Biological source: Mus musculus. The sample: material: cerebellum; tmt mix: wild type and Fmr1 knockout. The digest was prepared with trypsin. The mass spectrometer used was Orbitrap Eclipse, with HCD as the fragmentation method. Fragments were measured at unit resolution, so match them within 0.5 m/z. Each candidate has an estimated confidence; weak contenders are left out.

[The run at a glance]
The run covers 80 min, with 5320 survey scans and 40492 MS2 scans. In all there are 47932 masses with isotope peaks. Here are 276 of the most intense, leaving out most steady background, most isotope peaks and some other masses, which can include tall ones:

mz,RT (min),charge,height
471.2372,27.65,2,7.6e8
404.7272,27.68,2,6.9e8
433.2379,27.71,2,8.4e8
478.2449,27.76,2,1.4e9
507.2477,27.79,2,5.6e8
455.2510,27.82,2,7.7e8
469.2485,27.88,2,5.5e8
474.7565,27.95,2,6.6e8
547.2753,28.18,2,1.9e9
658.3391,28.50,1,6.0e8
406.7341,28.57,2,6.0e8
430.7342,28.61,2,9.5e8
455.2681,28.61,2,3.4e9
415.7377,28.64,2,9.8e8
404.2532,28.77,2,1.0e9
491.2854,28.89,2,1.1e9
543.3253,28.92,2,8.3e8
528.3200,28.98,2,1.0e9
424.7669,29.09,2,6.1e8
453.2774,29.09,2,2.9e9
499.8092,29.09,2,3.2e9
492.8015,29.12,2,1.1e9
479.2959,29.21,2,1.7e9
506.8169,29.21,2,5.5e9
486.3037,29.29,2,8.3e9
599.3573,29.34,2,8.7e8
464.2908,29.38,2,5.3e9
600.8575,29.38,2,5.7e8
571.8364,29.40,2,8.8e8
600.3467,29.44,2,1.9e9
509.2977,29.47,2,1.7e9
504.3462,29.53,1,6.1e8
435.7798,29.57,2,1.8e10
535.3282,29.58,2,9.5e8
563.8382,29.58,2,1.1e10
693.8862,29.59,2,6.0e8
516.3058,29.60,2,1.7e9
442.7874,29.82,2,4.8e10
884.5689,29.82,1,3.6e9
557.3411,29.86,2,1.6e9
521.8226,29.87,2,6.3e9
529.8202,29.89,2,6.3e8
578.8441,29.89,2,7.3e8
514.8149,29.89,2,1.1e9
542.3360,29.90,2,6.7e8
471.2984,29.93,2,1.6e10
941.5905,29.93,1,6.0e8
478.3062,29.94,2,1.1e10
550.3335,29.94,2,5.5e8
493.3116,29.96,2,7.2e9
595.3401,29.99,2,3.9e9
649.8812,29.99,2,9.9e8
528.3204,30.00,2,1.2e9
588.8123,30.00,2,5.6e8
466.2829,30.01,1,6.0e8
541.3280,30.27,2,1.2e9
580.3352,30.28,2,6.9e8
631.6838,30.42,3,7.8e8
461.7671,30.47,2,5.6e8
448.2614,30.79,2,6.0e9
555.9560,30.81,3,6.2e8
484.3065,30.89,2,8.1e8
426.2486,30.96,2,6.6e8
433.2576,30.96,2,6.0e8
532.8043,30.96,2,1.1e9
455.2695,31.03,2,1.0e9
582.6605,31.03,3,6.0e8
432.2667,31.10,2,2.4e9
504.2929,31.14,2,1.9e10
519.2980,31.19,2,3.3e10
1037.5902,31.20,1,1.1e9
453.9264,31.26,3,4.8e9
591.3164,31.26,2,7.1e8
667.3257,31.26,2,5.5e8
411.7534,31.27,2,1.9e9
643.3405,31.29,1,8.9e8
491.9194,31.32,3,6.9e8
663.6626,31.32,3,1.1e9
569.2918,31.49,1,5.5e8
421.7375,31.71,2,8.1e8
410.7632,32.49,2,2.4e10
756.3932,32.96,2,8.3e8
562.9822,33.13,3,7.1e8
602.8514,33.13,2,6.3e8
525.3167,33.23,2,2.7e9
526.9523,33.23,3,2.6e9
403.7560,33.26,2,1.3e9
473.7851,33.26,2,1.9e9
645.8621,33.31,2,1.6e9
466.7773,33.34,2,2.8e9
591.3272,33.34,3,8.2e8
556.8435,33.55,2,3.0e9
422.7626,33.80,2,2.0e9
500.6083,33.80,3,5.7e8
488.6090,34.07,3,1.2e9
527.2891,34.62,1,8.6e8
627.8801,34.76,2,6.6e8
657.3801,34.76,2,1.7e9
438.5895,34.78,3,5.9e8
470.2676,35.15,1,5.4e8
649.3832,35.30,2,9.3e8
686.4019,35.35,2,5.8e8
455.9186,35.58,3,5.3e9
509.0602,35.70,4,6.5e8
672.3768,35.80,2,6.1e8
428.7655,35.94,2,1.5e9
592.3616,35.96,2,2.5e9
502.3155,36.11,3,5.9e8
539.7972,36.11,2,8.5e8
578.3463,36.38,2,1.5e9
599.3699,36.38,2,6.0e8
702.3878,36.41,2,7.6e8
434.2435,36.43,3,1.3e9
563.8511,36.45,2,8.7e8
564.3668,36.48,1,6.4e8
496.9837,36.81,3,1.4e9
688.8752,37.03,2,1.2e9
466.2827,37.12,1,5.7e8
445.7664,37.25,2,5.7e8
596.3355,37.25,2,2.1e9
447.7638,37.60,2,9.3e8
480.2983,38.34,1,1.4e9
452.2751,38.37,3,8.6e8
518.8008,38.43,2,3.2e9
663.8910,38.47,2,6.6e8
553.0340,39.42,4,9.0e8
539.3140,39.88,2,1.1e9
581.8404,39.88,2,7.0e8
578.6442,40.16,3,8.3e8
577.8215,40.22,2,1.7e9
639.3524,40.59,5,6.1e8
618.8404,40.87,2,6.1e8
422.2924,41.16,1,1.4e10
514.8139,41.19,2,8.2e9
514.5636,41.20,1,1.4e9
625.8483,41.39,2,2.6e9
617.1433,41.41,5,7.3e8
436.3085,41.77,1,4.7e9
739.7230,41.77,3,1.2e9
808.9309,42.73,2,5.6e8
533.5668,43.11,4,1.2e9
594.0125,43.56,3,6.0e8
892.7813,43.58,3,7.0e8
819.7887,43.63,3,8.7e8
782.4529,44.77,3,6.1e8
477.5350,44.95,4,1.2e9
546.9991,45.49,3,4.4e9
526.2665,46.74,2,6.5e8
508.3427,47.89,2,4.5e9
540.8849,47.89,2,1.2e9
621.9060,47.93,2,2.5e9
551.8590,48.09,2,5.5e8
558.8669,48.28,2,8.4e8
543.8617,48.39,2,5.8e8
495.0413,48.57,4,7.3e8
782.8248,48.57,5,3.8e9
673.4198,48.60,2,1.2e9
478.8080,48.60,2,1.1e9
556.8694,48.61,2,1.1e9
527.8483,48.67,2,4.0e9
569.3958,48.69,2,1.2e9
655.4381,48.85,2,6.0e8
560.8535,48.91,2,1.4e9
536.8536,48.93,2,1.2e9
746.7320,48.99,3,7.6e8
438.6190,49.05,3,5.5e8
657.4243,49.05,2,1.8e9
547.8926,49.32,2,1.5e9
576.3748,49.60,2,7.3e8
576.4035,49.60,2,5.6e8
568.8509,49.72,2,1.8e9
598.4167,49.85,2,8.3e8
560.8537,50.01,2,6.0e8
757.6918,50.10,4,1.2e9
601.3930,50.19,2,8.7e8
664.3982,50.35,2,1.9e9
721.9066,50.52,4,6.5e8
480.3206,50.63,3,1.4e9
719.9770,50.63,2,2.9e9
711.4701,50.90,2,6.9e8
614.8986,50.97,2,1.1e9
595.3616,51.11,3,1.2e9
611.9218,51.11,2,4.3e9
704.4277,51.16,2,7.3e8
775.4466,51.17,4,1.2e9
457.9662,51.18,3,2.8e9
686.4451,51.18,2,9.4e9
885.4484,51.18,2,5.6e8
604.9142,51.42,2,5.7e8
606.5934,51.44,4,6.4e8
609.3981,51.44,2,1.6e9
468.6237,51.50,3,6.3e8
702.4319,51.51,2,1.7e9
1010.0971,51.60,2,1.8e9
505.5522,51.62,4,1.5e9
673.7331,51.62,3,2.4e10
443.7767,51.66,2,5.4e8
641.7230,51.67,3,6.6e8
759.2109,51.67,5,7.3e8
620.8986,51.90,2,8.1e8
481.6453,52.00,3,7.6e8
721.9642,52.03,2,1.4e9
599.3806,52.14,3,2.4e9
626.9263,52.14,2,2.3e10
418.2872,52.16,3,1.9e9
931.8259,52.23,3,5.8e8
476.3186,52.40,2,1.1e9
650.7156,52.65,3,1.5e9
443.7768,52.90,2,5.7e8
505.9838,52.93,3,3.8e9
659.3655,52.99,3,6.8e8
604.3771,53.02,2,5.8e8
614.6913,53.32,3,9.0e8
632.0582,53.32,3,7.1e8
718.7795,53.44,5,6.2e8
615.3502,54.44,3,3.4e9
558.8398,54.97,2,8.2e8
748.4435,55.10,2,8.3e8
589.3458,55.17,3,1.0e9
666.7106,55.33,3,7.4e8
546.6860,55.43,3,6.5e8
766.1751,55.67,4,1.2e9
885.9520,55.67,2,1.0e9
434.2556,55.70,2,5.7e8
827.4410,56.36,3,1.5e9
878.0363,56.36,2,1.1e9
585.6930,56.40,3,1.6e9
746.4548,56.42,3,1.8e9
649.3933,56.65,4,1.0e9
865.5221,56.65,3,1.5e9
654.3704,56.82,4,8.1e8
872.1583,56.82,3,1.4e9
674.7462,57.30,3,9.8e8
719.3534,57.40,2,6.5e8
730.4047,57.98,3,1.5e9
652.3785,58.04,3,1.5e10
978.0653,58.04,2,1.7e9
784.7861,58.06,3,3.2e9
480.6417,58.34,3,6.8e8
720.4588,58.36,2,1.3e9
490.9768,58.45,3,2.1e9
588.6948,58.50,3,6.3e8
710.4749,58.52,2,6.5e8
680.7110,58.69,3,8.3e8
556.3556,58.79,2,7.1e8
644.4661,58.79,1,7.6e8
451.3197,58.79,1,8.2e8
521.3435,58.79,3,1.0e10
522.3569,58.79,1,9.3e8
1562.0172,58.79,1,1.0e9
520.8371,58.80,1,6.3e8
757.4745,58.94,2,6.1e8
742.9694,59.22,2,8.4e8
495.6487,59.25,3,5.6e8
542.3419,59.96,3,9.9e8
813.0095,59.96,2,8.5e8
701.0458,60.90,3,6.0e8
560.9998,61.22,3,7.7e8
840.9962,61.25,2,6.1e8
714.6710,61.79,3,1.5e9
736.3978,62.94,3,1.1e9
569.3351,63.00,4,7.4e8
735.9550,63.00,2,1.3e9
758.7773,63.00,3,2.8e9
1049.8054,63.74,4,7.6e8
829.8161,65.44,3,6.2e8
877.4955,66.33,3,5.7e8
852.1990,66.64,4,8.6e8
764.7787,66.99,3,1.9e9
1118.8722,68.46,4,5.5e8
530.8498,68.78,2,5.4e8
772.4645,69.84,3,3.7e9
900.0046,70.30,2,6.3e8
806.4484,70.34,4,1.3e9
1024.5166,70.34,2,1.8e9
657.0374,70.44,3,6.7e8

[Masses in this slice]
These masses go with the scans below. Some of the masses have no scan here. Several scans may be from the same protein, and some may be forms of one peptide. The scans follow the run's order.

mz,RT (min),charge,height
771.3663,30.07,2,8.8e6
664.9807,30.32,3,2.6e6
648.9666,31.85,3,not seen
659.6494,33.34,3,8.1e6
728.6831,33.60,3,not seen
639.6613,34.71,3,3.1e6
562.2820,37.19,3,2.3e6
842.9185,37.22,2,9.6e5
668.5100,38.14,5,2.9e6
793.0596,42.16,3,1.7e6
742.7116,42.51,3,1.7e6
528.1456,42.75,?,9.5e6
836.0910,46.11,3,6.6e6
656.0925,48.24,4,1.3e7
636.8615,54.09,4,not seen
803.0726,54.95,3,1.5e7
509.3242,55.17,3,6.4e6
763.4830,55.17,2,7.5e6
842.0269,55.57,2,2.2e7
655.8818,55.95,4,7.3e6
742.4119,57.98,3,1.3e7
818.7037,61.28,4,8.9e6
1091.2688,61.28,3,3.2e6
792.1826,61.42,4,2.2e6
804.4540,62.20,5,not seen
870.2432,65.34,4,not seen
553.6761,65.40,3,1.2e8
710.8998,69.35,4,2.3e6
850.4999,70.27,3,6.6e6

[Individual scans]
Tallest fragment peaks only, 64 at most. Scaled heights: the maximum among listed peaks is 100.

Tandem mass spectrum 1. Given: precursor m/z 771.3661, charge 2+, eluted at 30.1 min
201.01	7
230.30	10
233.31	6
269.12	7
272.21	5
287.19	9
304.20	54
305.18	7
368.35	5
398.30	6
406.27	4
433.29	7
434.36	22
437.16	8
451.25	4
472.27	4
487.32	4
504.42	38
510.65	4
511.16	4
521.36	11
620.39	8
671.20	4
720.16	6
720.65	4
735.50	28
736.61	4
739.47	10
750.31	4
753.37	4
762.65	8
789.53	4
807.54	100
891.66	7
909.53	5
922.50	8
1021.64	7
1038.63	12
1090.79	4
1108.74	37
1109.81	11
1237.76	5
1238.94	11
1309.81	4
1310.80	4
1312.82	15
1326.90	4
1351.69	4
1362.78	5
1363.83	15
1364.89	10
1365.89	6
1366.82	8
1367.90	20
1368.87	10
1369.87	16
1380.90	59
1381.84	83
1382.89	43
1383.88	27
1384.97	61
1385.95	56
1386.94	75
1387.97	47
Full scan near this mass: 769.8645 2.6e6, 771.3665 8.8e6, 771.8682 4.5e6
Hits:
* [+304.2071]-ESVDSSEAEER - 99%
Identified fragments:
y2-NH3	287.19
y2	304.20
y3	433.29
b1	434.36
y4-NH3	487.32
y4	504.42
b2	521.36
b3	620.39
y6	720.65
b4	735.50
b4 13C	736.61
parent-H2O^2	762.65
y7-H2O	789.53
y7	807.54
b6-H2O	891.66
b6	909.53
y8	922.50
y9	1021.64
b7	1038.63
y10-H2O	1090.79
y10	1108.74
b9	1238.94
b10	1367.90
b10 13C	1368.87

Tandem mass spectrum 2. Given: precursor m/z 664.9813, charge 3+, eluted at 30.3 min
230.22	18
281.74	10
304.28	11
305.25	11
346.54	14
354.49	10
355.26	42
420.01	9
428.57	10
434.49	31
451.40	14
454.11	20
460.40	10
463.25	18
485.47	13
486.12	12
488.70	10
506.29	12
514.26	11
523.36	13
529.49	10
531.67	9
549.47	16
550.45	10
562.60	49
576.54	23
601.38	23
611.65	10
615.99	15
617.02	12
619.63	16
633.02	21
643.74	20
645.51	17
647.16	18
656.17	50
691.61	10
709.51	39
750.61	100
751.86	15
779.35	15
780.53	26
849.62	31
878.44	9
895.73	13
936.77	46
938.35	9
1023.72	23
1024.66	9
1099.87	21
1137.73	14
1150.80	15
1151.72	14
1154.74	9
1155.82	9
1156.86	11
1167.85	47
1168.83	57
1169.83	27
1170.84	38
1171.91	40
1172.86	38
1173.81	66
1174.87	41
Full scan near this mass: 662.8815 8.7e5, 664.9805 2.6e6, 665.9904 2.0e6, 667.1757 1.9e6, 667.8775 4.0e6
Hits:
* [+304.2071]-EQM[+15.9949]M[+15.9949]NSSVSSGSGSLR - 99%
Identified fragments:
b1	434.49
b2	562.60
y6	576.54
y7-H2O	645.51
b3-H2O	691.61
b3 or b10^2	709.51
y8	750.61
y15^2	780.53
y9	849.62
y10	936.77
y11	1023.72
y11 13C	1024.66
y12	1137.73

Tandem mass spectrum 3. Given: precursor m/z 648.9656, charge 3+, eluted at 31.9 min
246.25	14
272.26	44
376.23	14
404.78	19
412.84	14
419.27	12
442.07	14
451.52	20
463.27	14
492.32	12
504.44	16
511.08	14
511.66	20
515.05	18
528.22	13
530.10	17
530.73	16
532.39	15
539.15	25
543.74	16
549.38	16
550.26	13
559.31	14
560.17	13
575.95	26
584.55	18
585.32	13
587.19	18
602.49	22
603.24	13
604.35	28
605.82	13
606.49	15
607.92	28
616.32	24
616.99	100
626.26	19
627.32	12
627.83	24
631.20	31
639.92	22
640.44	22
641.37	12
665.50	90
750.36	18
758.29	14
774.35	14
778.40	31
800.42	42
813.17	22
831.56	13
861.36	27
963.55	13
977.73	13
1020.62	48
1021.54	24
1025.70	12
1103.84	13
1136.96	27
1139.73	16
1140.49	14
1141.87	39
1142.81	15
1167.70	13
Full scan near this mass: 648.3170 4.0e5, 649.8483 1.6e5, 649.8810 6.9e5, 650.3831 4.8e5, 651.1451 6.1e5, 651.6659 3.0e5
Hits:
* [+304.2071]-ASSDLM[+15.9949]GYC[+57.0215]EQHAR - 99%
Identified fragments:
y2	246.25
b1	376.23
b2	463.27
y8^2	511.08
b3-H2O	532.39
y9^2	584.55
y5	640.44
y5 13C	641.37
b4	665.50
b5	778.40
y6	800.42
y7	963.55
y8	1020.62
y8 13C	1021.54
y9	1167.70

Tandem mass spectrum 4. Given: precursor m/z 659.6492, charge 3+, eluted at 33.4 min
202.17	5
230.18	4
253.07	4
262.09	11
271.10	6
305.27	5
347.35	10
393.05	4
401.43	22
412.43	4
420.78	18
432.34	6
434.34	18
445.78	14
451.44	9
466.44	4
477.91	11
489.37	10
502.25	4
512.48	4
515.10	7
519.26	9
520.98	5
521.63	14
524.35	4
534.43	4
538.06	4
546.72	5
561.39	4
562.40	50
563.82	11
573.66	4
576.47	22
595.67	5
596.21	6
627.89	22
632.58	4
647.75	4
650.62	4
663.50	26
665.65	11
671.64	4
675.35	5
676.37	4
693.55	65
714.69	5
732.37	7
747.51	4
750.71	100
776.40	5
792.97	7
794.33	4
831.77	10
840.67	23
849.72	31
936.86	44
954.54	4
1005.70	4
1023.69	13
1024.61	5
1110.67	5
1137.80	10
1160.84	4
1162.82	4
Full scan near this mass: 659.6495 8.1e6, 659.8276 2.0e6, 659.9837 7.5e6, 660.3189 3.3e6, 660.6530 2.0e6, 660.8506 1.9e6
Compared with scan 2, this peptide measures about 16.00 Da lighter. Recurring here: that scan's b1, b2, y6, y8, y9, y10, y11 and y12.
Hits:
* [+304.2071]-EQMM[+15.9949]NSSVSSGSGSLR - 85%
* [+304.2071]-EQM[+15.9949]MNSSVSSGSGSLR - 10%
Localization is not certain.
Identified fragments (top candidate):
b3^2	347.35
y4	432.34
b1	434.34
b5^2	477.91
y11^2	512.48
y5	519.26
b6^2	521.63
a2	534.43
b2	562.40
y6	576.47
y7	663.50
a3	665.65
b3	693.55
y8	750.71
b4	840.67
y9	849.72
y10	936.86
b5	954.54
y11-H2O	1005.70
y11	1023.69
b7-H2O	1110.67
y12	1137.80

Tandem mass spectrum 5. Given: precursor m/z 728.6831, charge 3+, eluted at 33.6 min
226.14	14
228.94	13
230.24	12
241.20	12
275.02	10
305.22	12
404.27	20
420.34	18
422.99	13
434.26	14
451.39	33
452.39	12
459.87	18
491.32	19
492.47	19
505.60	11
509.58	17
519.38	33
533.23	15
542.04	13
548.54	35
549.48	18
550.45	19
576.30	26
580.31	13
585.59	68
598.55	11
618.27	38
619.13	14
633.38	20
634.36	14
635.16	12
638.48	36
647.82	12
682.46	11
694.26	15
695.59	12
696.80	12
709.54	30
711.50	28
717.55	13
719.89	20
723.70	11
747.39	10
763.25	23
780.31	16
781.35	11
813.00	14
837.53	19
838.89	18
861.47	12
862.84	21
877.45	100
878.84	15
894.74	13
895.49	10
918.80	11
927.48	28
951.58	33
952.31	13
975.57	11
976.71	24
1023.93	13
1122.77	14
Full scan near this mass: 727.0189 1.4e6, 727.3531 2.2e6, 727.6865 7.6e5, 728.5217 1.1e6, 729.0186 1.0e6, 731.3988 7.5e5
Hits:
* [+304.2071]-DVGGNNGGSGNGGGAAFSQTR - 99%
Identified fragments:
y3	404.27
b1	420.34
y4	491.32
b2	519.38
a3	548.54
b4	633.38
y5	638.48
y6	709.54
b5	747.39
y8	837.53
b6	861.47
y9-NH3	877.45
y10	951.58
b8	975.57

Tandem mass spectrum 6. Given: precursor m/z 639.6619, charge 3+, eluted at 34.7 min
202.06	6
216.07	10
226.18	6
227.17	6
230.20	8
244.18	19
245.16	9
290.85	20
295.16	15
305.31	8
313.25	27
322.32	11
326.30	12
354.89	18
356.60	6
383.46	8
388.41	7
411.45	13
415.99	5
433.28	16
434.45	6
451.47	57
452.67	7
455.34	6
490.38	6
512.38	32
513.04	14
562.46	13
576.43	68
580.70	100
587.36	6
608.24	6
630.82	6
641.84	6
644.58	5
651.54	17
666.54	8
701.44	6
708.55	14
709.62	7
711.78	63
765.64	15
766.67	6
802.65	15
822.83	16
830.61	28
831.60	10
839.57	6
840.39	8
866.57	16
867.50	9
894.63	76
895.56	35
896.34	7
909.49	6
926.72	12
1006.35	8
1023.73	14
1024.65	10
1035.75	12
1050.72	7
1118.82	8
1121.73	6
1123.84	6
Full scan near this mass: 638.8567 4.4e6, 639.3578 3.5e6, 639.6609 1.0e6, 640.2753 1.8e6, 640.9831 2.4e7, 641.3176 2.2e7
Hits:
* [+304.2071]-GAM[+15.9949]AGGEPSQMEK[+304.2071] - 99%
Identified fragments:
y2^2 or b3^2	290.85
b5^2	354.89
b6^2	383.46
y1	451.47
y6^2	512.38
b3-H2O or y2-H2O	562.46
y2	580.70
b4	651.54
b5	708.55
b5 13C	709.62
y3	711.78
b6	765.64
b6 13C	766.67
y4	839.57
b7	894.63
b7 13C	895.56
y5	926.72
y6	1023.73
y6 13C	1024.65

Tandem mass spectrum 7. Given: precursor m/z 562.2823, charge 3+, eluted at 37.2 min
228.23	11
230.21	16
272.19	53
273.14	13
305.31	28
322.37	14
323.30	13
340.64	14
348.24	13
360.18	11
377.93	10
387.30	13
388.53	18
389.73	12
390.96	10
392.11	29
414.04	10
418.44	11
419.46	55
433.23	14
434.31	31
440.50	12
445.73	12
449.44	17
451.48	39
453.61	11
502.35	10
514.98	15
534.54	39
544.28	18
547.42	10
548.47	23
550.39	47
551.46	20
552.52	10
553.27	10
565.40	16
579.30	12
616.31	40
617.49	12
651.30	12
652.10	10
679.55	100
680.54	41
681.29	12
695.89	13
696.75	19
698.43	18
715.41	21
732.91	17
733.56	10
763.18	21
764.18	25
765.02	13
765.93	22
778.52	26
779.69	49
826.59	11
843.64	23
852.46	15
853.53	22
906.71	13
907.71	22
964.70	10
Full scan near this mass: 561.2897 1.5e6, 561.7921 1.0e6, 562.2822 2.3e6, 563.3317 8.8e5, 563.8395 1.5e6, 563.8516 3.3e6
Hits:
* [+304.2071]-NMEVQVTQEM[+15.9949]R - 99%
Identified fragments:
y2-NH3	305.31
y2	322.37
b1	419.46
y3	451.48
b2	550.39
b2 13C	551.46
y4	579.30
b3	679.55
b4	778.52
y6	779.69
b5	906.71
y7	907.71

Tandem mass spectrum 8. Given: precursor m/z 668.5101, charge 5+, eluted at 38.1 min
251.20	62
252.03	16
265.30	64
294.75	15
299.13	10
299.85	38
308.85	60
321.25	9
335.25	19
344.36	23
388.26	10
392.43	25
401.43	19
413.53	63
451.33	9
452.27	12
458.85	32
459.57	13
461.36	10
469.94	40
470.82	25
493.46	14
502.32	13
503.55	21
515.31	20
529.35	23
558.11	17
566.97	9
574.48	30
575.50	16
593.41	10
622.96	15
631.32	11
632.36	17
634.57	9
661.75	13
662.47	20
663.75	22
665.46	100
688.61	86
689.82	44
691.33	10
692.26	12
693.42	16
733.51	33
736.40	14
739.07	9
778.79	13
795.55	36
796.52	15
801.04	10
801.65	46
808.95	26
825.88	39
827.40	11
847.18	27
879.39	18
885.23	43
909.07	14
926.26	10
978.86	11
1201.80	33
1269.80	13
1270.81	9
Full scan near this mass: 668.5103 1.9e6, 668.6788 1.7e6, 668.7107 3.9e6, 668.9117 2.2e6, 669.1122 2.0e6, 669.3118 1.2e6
Hits:
* [+304.2071]-SHSANDSEEFFREDDSGADLHNATNLR - 99%
Identified fragments:
b2^2	265.30
b3^2	308.85
b4^2	344.36
b1	392.43
b5^2	401.43
y7^2	413.53
b6^2	458.85
y8^2	469.94
y4	503.55
b8^2	566.97
y5	574.48
y6	688.61
b11^2	778.79
b5	801.65
y22^3	847.18
b14^2	978.86
y22^2	1269.80

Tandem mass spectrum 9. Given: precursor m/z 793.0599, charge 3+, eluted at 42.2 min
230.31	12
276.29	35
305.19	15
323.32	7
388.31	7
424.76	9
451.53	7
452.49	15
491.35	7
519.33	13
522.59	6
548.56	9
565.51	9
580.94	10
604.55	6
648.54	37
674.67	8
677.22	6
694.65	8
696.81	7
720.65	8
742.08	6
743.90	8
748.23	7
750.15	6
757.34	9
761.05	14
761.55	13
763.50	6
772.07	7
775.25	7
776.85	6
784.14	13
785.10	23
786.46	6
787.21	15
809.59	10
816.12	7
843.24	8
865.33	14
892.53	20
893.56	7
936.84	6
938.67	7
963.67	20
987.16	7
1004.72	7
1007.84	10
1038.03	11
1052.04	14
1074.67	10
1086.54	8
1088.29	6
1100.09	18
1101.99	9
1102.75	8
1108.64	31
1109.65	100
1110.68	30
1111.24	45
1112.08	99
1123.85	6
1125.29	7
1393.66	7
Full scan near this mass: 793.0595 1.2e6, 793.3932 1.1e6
Hits:
* [+304.2071]-FLEDEK[+304.2071]DEDENETR - 99%
Identified fragments:
y2	276.29
y3-NH3	388.31
b1	452.49
y4	519.33
b2	565.51
y5	648.54
b3	694.65
y9^2	720.65
b7^2	743.90
y6	763.50
y10^2	785.10
parent-H2O^3	787.21
b4	809.59
y7	892.53
y7 13C	893.56
b5	938.67
y13^2	963.67
b11^2	987.16
b13^2	1101.99

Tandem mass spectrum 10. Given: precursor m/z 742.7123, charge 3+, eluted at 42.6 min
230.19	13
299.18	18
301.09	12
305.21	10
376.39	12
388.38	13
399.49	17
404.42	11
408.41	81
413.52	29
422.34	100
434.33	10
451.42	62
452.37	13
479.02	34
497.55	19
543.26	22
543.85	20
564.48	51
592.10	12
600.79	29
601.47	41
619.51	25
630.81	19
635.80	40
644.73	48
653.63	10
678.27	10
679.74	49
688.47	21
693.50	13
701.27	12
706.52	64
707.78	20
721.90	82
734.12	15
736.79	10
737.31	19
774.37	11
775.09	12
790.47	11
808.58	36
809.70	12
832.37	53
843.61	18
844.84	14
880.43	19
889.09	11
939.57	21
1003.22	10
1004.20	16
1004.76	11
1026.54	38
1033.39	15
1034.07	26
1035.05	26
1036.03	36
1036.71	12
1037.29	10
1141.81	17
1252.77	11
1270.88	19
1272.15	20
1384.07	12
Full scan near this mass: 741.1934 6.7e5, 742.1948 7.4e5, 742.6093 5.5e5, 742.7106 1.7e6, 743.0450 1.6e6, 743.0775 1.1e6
Hits:
* [+304.2071]-EGQSHLEDSMEDLK[+304.2071] - 99%
Identified fragments:
b5^2	422.34
b1	434.33
y1	451.42
y1 13C	452.37
b6^2	479.02
b7^2	543.26
y2	564.48
b8-H2O^2	592.10
b8^2	600.79
b3	619.51
y8^2	635.80
b9^2	644.73
b4-H2O	688.47
b4	706.52
parent-H2O^3	736.79
b11^2	774.37
y4	808.58
y4 13C	809.70
b5	843.61
y5	939.57
y6	1026.54

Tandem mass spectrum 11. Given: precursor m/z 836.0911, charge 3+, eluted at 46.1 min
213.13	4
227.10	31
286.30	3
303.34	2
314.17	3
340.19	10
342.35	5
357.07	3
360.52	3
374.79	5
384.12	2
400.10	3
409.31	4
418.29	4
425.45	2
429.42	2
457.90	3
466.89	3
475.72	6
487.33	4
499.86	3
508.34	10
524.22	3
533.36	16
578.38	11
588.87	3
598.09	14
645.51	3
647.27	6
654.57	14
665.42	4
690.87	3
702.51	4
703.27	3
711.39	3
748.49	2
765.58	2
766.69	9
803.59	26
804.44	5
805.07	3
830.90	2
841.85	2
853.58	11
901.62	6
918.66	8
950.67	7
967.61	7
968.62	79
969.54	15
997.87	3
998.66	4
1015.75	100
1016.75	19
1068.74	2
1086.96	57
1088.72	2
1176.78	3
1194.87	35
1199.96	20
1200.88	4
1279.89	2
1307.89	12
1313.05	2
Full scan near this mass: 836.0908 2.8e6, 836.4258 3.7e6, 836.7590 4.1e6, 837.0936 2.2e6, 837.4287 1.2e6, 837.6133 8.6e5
Hits:
* [+304.2071]-GTDSTSDPELIAPDTSQALQR - 99%
Identified fragments:
y2	303.34
y9^2	508.34
b8^2	533.36
b3	578.38
b9^2	598.09
b10^2	654.57
b4	665.42
y6	702.51
b5	766.69
y7	803.59
y7 13C	804.44
b6	853.58
y8-NH3	901.62
y8	918.66
b7-H2O	950.67
b7	968.62
b7 13C	969.54
y9	1015.75
y9 13C	1016.75
y10	1086.96
b9-H2O	1176.78
b9	1194.87
y11	1199.96
y11 13C	1200.88
b10	1307.89
y12	1313.05

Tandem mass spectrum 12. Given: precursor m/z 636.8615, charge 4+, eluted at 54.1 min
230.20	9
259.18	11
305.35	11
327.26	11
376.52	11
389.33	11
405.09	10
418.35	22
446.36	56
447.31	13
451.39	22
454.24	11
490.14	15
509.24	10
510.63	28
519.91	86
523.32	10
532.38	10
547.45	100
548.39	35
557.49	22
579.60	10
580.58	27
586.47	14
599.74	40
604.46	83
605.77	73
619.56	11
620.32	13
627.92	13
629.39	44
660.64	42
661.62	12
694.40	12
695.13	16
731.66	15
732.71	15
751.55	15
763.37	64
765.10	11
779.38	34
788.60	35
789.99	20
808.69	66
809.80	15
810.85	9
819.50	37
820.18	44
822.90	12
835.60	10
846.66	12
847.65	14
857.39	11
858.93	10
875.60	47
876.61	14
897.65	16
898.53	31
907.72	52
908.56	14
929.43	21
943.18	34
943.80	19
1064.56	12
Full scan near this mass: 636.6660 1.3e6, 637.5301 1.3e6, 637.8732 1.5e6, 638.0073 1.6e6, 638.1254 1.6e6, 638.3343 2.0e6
Hits:
* [+304.2071]-LADFGVLHRNELSGALTGLTR - 99%
Identified fragments:
y3	389.33
b1	418.35
y4	446.36
y4 13C	447.31
b11^3	519.91
y5	547.45
y5 13C	548.39
b8^2	579.60
b3-H2O or b13^3	586.47
b3	604.46
b14^3	605.77
b15^3	629.39
y6	660.64
y6 13C	661.62
y7	731.66
b4	751.55
y14^2	763.37
b11^2	779.38
y8	788.60
b5	808.69
b5 13C	809.80
y15^2	819.50
b12^2	835.60
y9	875.60
y9 13C	876.61
y17^2	897.65
b14^2 or b6	907.72
b15^2	943.18

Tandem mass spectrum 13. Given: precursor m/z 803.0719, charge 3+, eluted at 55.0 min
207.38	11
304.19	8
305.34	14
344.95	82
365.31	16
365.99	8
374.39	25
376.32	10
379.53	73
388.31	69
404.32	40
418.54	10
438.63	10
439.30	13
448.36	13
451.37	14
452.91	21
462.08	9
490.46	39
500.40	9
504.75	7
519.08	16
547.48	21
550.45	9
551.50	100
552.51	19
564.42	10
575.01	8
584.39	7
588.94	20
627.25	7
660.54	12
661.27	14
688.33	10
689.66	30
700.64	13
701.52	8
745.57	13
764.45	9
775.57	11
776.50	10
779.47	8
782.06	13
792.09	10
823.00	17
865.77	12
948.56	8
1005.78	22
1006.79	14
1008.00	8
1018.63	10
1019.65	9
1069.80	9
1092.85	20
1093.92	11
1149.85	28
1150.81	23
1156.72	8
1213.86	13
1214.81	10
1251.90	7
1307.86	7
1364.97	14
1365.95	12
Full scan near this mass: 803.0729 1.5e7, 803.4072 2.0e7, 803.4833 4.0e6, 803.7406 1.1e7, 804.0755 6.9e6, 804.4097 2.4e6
Hits:
* [+304.2071]-VFHSFGGGTGSGFTSLLM[+15.9949]ER - 99%
Identified fragments:
y2	304.19
b3^2	344.95
a1	376.32
b4-H2O^2	379.53
b4^2	388.31
b1	404.32
y3	451.37
b5^2	462.08
b6^2	490.46
b7^2	519.08
b8^2 or y4-NH3	547.48
b2	551.50
b2 13C	552.51
y4	564.42
a3 or y5-NH3	660.54
b3	688.33
b12-H2O^2	689.66
y6	764.45
b4	775.57
y7 or b15^2	865.77
b7-H2O	1018.63
y9	1069.80
y10	1156.72
y11	1213.86
y11 13C	1214.81
b10	1251.90

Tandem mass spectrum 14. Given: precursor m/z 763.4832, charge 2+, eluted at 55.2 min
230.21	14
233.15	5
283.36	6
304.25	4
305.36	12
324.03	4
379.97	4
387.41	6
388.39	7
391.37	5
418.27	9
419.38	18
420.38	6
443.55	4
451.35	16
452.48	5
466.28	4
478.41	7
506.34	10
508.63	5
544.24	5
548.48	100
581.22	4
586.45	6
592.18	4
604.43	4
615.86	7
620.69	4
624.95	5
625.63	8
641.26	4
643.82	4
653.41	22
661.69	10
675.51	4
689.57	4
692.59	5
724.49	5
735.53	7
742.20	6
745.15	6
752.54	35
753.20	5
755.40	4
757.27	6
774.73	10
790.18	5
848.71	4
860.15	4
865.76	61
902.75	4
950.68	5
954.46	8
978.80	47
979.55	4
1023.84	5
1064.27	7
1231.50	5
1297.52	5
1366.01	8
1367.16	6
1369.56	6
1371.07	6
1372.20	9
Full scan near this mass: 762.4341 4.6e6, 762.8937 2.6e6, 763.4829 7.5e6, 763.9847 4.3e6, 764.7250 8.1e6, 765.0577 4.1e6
Hits:
* [+304.2071]-NSFVLIPK[+304.2071] - 99%
Identified fragments:
a1	391.37
b1	419.38
b1 13C	420.38
y1	451.35
y1 13C	452.48
a2	478.41
b2	506.34
y2	548.48
a3	625.63
b3	653.41
y3	661.69
a4	724.49
b4-NH3	735.53
b4	752.54
y4	774.73
b5-NH3	848.71
b5	865.76
a6	950.68
b6	978.80

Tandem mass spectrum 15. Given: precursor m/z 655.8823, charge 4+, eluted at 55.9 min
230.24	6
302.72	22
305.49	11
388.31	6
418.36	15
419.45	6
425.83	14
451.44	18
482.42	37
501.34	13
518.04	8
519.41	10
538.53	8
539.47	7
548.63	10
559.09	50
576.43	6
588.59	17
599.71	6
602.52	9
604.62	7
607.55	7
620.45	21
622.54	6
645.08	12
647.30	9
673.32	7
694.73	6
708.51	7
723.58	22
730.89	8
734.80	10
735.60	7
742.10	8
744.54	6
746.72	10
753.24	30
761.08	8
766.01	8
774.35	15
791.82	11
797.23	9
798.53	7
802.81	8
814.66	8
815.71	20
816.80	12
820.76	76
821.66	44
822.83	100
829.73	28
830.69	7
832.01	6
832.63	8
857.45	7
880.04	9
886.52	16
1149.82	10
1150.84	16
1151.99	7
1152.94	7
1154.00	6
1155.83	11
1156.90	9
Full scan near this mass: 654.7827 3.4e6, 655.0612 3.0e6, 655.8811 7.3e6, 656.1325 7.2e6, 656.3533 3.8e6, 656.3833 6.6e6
Hits:
* [+304.2071]-IK[+304.2071]IPDLTDVNAIDRWSR - 98%
Identified fragments:
y4^2	302.72
b1	418.36
b2^2	425.83
b3^2	482.42
y9^2	559.09
b5^2	588.59
b6^2	645.08
y12^2	723.58
b8^2	753.24
b9^2	802.81
y14-H2O^2 or y14-NH3^2	820.76
a2	822.83
y14^2	829.73

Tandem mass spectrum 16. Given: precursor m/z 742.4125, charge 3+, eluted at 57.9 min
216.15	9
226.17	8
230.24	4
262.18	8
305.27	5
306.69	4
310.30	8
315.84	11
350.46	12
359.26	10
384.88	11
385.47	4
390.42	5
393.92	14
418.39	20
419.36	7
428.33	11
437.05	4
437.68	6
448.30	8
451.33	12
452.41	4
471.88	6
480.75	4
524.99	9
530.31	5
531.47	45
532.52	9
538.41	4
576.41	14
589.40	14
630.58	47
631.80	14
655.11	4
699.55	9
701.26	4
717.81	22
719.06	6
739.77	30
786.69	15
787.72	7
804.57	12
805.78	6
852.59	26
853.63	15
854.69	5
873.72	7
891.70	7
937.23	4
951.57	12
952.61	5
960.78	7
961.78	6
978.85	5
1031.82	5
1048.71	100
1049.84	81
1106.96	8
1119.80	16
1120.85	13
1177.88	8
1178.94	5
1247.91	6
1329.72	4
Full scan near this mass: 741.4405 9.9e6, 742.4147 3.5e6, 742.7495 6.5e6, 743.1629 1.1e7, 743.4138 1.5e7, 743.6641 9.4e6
Hits:
* [+304.2071]-LIVSSSSQAPVIYQWSR - 99%
Identified fragments:
y2	262.18
b3^2	315.84
a1	390.42
b1	418.39
b1 13C	419.36
y3	448.30
y8^2	524.99
b2	531.47
b2 13C	532.52
y4	576.41
b9^2	589.40
b3	630.58
b4-H2O	699.55
b5-H2O	786.69
b5-H2O 13C	787.72
b5	804.57
y6	852.59
y6 13C	853.63
b6-H2O	873.72
b6	891.70
y7	951.57
y7 13C	952.61
b7-H2O	960.78
y8	1048.71
y8 13C	1049.84
y9	1119.80
y9 13C	1120.85
b9	1177.88
b9 13C	1178.94
y10	1247.91

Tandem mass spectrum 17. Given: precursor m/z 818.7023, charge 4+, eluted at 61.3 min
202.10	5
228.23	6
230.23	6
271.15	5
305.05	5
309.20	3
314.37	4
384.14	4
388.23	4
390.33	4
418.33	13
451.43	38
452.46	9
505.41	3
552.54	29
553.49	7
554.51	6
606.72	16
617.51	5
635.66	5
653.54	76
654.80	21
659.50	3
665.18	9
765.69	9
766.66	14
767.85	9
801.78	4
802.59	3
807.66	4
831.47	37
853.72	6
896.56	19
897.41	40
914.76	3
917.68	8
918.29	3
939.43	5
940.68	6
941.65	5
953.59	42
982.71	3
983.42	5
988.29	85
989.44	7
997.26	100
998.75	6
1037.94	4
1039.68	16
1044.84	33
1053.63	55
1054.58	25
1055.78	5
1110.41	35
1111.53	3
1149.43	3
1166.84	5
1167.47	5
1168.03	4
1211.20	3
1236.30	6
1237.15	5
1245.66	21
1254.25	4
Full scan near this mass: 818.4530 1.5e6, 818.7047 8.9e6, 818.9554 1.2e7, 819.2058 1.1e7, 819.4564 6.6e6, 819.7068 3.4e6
Hits:
* [+304.2071]-ISTPVDVNNREMMLSIINSSITTK[+304.2071] - 99%
Identified fragments:
b1	418.33
y1	451.43
y1 13C	452.46
b2	505.41
y2	552.54
y2 13C	553.49
y3	653.54
b11^2	765.69
y4	766.66
y5	853.72
b13^2	896.56
b6	917.68
y6	940.68
b7-H2O	998.75
b18^2	1166.84

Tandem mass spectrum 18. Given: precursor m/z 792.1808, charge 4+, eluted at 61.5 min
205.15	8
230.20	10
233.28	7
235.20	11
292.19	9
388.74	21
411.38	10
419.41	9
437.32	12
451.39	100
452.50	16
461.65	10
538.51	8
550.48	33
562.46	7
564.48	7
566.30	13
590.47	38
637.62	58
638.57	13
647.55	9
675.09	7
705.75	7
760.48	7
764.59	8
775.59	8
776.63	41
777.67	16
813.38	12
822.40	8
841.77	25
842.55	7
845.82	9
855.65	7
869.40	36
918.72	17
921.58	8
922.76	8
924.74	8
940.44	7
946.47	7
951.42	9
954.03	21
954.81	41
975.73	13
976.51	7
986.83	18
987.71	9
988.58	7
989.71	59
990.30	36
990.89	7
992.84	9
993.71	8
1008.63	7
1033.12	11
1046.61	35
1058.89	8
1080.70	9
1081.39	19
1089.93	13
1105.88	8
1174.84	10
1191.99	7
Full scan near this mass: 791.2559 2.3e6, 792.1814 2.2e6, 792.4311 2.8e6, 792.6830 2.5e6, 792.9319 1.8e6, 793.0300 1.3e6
Hits:
* [+304.2071]-NGNWPIPGDRIPDVAALSM[+15.9949]GFSVK[+304.2071] - 99%
Identified fragments:
b1	419.41
y1	451.39
y1 13C	452.50
y7^2	538.51
y2	550.48
a3	562.46
b3	590.47
y3	637.62
y3 13C	638.57
b4	776.63
b4 13C	777.67
y5	841.77
b5-H2O	855.65
b13^2	869.40
b14^2	918.72
b15^2	954.03
b6	986.83
b6 13C	987.71
b16^2	989.71
b18-H2O^2	1080.70
b18^2	1089.93
b20^2	1191.99

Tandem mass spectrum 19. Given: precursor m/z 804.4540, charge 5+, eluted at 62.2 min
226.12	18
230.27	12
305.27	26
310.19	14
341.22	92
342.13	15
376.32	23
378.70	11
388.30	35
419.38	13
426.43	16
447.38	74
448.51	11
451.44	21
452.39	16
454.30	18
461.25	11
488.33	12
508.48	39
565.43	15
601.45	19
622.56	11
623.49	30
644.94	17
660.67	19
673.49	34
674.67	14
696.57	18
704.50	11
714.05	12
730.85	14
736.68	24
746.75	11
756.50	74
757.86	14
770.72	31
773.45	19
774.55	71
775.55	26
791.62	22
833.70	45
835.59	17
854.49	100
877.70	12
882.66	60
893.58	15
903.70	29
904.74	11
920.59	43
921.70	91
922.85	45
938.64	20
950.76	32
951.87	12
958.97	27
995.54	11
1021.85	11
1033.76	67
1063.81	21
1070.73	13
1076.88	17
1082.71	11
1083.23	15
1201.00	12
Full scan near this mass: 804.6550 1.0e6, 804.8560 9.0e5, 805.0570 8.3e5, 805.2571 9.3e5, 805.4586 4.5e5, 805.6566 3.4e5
Hits:
* [+304.2071]-AAPETFPQDIFSTGLK[+304.2071]PVGGPVHLDVLDGK[+304.2071] - 99%
Identified fragments:
b1	376.32
a2	419.38
b2	447.38
b2 13C	448.51
y1	451.44
y2	508.48
y3	623.49
b4	673.49
b4 13C	674.67
y4	736.68
b5-H2O	756.50
y17^3	770.72
b5	774.55
b5 13C	775.55
y5	835.59
y20^3	882.66
a6	893.58
b6-H2O	903.70
b6-H2O 13C	904.74
b6	921.70
b6 13C	922.85
y6	950.76
y6 13C	951.87
y7	1063.81
y25^3	1082.71

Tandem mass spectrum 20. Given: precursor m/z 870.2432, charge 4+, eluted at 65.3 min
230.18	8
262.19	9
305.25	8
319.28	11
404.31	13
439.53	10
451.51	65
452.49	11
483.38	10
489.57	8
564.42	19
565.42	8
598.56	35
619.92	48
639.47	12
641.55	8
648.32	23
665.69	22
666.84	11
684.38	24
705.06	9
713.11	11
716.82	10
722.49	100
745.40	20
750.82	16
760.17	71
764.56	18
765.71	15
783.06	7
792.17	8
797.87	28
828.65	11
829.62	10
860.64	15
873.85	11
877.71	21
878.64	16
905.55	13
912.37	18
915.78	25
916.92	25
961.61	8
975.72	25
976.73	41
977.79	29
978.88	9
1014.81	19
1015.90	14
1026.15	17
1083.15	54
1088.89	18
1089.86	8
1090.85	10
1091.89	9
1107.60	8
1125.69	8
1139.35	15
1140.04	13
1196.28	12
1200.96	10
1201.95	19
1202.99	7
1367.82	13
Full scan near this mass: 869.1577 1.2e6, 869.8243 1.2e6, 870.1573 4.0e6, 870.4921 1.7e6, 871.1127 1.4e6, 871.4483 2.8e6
Hits:
* [+304.2071]-IK[+304.2071]DAFERNPELQNLLLDDFFK[+304.2071] - 99%
Identified fragments:
y1	451.51
y1 13C	452.49
y2	598.56
b12^3	684.38
b13^3	722.49
y3	745.40
b14^3	760.17
b8-H2O^2	783.06
b15^3	797.87
y4	860.64
b17^3	873.85
b11^2	961.61
y5	975.72
y6	1088.89
y6 13C	1089.86
b14^2 or y16-H2O^2	1139.35
y7	1201.95
y7 13C	1202.99

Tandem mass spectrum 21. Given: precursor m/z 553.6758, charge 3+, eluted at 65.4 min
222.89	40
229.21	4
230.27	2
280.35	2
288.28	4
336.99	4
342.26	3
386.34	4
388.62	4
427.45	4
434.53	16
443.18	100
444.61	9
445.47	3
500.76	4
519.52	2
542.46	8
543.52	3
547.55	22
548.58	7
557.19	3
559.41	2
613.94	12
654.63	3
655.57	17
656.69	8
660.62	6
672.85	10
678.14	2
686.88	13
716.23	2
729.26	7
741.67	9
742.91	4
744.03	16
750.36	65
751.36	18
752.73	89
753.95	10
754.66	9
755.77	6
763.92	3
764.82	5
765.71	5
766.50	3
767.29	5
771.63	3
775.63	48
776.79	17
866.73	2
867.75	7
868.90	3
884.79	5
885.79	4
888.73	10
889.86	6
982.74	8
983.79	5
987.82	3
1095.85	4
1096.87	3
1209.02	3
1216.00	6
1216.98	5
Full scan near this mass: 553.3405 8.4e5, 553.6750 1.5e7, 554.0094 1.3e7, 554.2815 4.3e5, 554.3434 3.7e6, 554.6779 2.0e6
Hits:
* [+304.2071]-EIIDLVLDRIR - 99%
Identified fragments:
y3^2	222.89
y4^2	280.35
y5^2	336.99
y3-NH3	427.45
b1	434.53
y7^2	443.18
y3	444.61
y3 13C	445.47
a2	519.52
b2	547.55
b2 13C	548.58
y9^2	557.19
y5-H2O	654.63
y5-NH3	655.57
y5-NH3 13C	656.69
b3	660.62
b9^2	686.88
y6-NH3	754.66
y6	771.63
b4	775.63
b4 13C	776.79
y7-H2O	866.73
y7-NH3	867.75
y7-NH3 13C	868.90
y7	884.79
y7 13C	885.79
b5	888.73
b5 13C	889.86
y8-NH3	982.74
y8-NH3 13C	983.79
b6	987.82
y9-NH3	1095.85
y9-NH3 13C	1096.87
b8	1216.00
b8 13C	1216.98

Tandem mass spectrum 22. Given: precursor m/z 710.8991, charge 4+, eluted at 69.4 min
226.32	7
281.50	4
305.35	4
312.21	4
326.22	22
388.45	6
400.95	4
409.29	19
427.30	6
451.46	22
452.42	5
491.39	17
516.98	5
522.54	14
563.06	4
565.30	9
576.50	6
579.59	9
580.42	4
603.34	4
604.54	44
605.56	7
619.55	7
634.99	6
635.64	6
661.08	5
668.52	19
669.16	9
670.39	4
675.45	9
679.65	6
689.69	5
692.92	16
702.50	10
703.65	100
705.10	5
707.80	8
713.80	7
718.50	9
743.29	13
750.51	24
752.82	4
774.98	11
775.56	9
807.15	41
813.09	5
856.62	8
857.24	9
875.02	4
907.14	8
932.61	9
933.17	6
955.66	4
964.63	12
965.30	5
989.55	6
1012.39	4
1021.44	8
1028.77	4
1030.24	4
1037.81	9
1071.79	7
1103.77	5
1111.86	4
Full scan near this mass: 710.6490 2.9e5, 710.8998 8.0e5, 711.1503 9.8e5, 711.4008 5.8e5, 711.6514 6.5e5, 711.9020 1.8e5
Hits:
* [+304.2071]-GELVPLDTVLDM[+15.9949]LRDAM[+15.9949]LAK[+304.2071] - 99%
Identified fragments:
y1^2	226.32
y1	451.46
y1 13C	452.42
b2	491.39
y2	522.54
y7^2	563.06
a3	576.50
b3	604.54
b3 13C	605.56
y8^2	619.55
y3	635.64
b4	703.65
y10^2	750.51
y11^2	807.15
y12^2	856.62
y13^2	907.14
y14-H2O^2	955.66
y14^2	964.63
y15^2 or b16-H2O^2	1021.44
b7	1028.77
b16^2	1030.24
b17^2	1103.77
b8-H2O	1111.86

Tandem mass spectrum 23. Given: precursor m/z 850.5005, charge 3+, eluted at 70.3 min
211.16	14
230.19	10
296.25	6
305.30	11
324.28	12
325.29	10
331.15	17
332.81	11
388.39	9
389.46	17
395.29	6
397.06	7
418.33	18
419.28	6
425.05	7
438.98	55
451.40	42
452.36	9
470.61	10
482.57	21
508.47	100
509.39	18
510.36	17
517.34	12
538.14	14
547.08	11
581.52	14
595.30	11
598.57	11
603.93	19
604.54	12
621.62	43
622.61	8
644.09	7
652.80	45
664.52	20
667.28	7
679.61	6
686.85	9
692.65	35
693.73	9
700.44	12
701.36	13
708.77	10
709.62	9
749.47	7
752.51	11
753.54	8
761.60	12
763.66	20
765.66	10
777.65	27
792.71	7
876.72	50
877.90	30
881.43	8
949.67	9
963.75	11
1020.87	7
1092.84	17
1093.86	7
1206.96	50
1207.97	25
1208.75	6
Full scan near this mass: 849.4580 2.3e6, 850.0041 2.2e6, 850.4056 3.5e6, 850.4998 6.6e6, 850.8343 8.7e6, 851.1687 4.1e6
Hits:
* [+304.2071]-IVM[+15.9949]LVSENPLLADAAALGK[+304.2071] - 99%
Identified fragments:
b5^2	438.98
y1	451.40
y1 13C	452.36
b6^2	482.57
y2	508.47
y2 13C	509.39
b7^2	547.08
y3-NH3	604.54
y3	621.62
y3 13C	622.61
b9^2	652.80
b3	664.52
y4	692.65
y4 13C	693.73
y5	763.66
b11^2	765.66
b4	777.65
b5	876.72
b5 13C	877.90
y7	949.67
b6	963.75
y8	1020.87
b7	1092.84
b7 13C	1093.86
b8	1206.96
b8 13C	1207.97

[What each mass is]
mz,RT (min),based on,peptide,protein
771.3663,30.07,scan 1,[+304.2071]-ESVDSSEAEER,RIKEN cDNA 5031439G07 gene (B1APX2)
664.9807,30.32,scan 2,[+304.2071]-EQM[+15.9949]M[+15.9949]NSSVSSGSGSLR,Dlg1
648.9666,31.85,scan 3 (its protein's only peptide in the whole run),[+304.2071]-ASSDLM[+15.9949]GYC[+57.0215]EQHAR,Gng7 (rests on one peptide)
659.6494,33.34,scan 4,[+304.2071]-EQMM[+15.9949]NSSVSSGSGSLR (site uncertain),Dlg1
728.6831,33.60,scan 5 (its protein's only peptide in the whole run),[+304.2071]-DVGGNNGGSGNGGGAAFSQTR,Sp1 (rests on one peptide)
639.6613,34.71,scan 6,[+304.2071]-GAM[+15.9949]AGGEPSQMEK[+304.2071],Map7d2
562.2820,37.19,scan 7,[+304.2071]-NMEVQVTQEM[+15.9949]R,Mapk8ip3
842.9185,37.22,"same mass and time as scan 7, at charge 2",[+304.2071]-NMEVQVTQEM[+15.9949]R,Mapk8ip3
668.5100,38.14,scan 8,[+304.2071]-SHSANDSEEFFREDDSGADLHNATNLR,RIKEN cDNA 5031439G07 gene (B1APX2)
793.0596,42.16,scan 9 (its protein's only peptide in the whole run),[+304.2071]-FLEDEK[+304.2071]DEDENETR,Lrrc1 (rests on one peptide)
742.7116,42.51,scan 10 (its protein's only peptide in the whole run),[+304.2071]-EGQSHLEDSMEDLK[+304.2071],Tmcc2 (rests on one peptide)
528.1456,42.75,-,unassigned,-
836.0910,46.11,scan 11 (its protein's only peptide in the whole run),[+304.2071]-GTDSTSDPELIAPDTSQALQR,Nacad (rests on one peptide)
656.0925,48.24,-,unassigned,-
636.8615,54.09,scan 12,[+304.2071]-LADFGVLHRNELSGALTGLTR,Tars1
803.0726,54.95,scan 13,[+304.2071]-VFHSFGGGTGSGFTSLLM[+15.9949]ER,Tuba1b (or a close relative)
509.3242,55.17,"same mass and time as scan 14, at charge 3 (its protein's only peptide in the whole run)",[+304.2071]-NSFVLIPK[+304.2071],Tprn (rests on one peptide)
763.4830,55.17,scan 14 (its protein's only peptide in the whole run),[+304.2071]-NSFVLIPK[+304.2071],Tprn (rests on one peptide)
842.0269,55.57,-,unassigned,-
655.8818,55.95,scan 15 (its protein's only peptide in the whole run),[+304.2071]-IK[+304.2071]IPDLTDVNAIDRWSR,Gabrb3 (rests on one peptide)
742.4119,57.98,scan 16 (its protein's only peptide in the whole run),[+304.2071]-LIVSSSSQAPVIYQWSR,Lgi3 (rests on one peptide)
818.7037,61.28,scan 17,[+304.2071]-ISTPVDVNNREMMLSIINSSITTK[+304.2071],Cct3
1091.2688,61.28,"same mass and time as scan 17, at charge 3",[+304.2071]-ISTPVDVNNREMMLSIINSSITTK[+304.2071],Cct3
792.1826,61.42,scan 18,[+304.2071]-NGNWPIPGDRIPDVAALSM[+15.9949]GFSVK[+304.2071],Atp6ap2
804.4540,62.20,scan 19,[+304.2071]-AAPETFPQDIFSTGLK[+304.2071]PVGGPVHLDVLDGK[+304.2071],Map7d2
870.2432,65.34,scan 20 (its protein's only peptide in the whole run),[+304.2071]-IK[+304.2071]DAFERNPELQNLLLDDFFK[+304.2071],Pgd (rests on one peptide)
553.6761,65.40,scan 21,[+304.2071]-EIIDLVLDRIR,Tuba1b (or a close relative)
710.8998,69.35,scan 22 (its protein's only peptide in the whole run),[+304.2071]-GELVPLDTVLDM[+15.9949]LRDAM[+15.9949]LAK[+304.2071],Ak1 (rests on one peptide)
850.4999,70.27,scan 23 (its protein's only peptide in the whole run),[+304.2071]-IVM[+15.9949]LVSENPLLADAAALGK[+304.2071],Ankmy2 (rests on one peptide)

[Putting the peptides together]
- Scans 1 and 8: 2 peptides of RIKEN cDNA 5031439G07 gene (5031439G07Rik, B1APX2). These scans cover residues 29-39 and 365-391 of its 447 residues.
- Scans 6 and 19: 2 peptides of MAP7 domain-containing protein 2 (Map7d2, A2AG50). These scans cover residues 286-298 and 653-682 of its 781 residues.
- Scans 13 and 21: 2 peptides of Tubulin alpha-1B chain (Tuba1b, P05213). These scans cover residues 113-123 and 137-156 of its 451 residues. Each could also come from a close relative.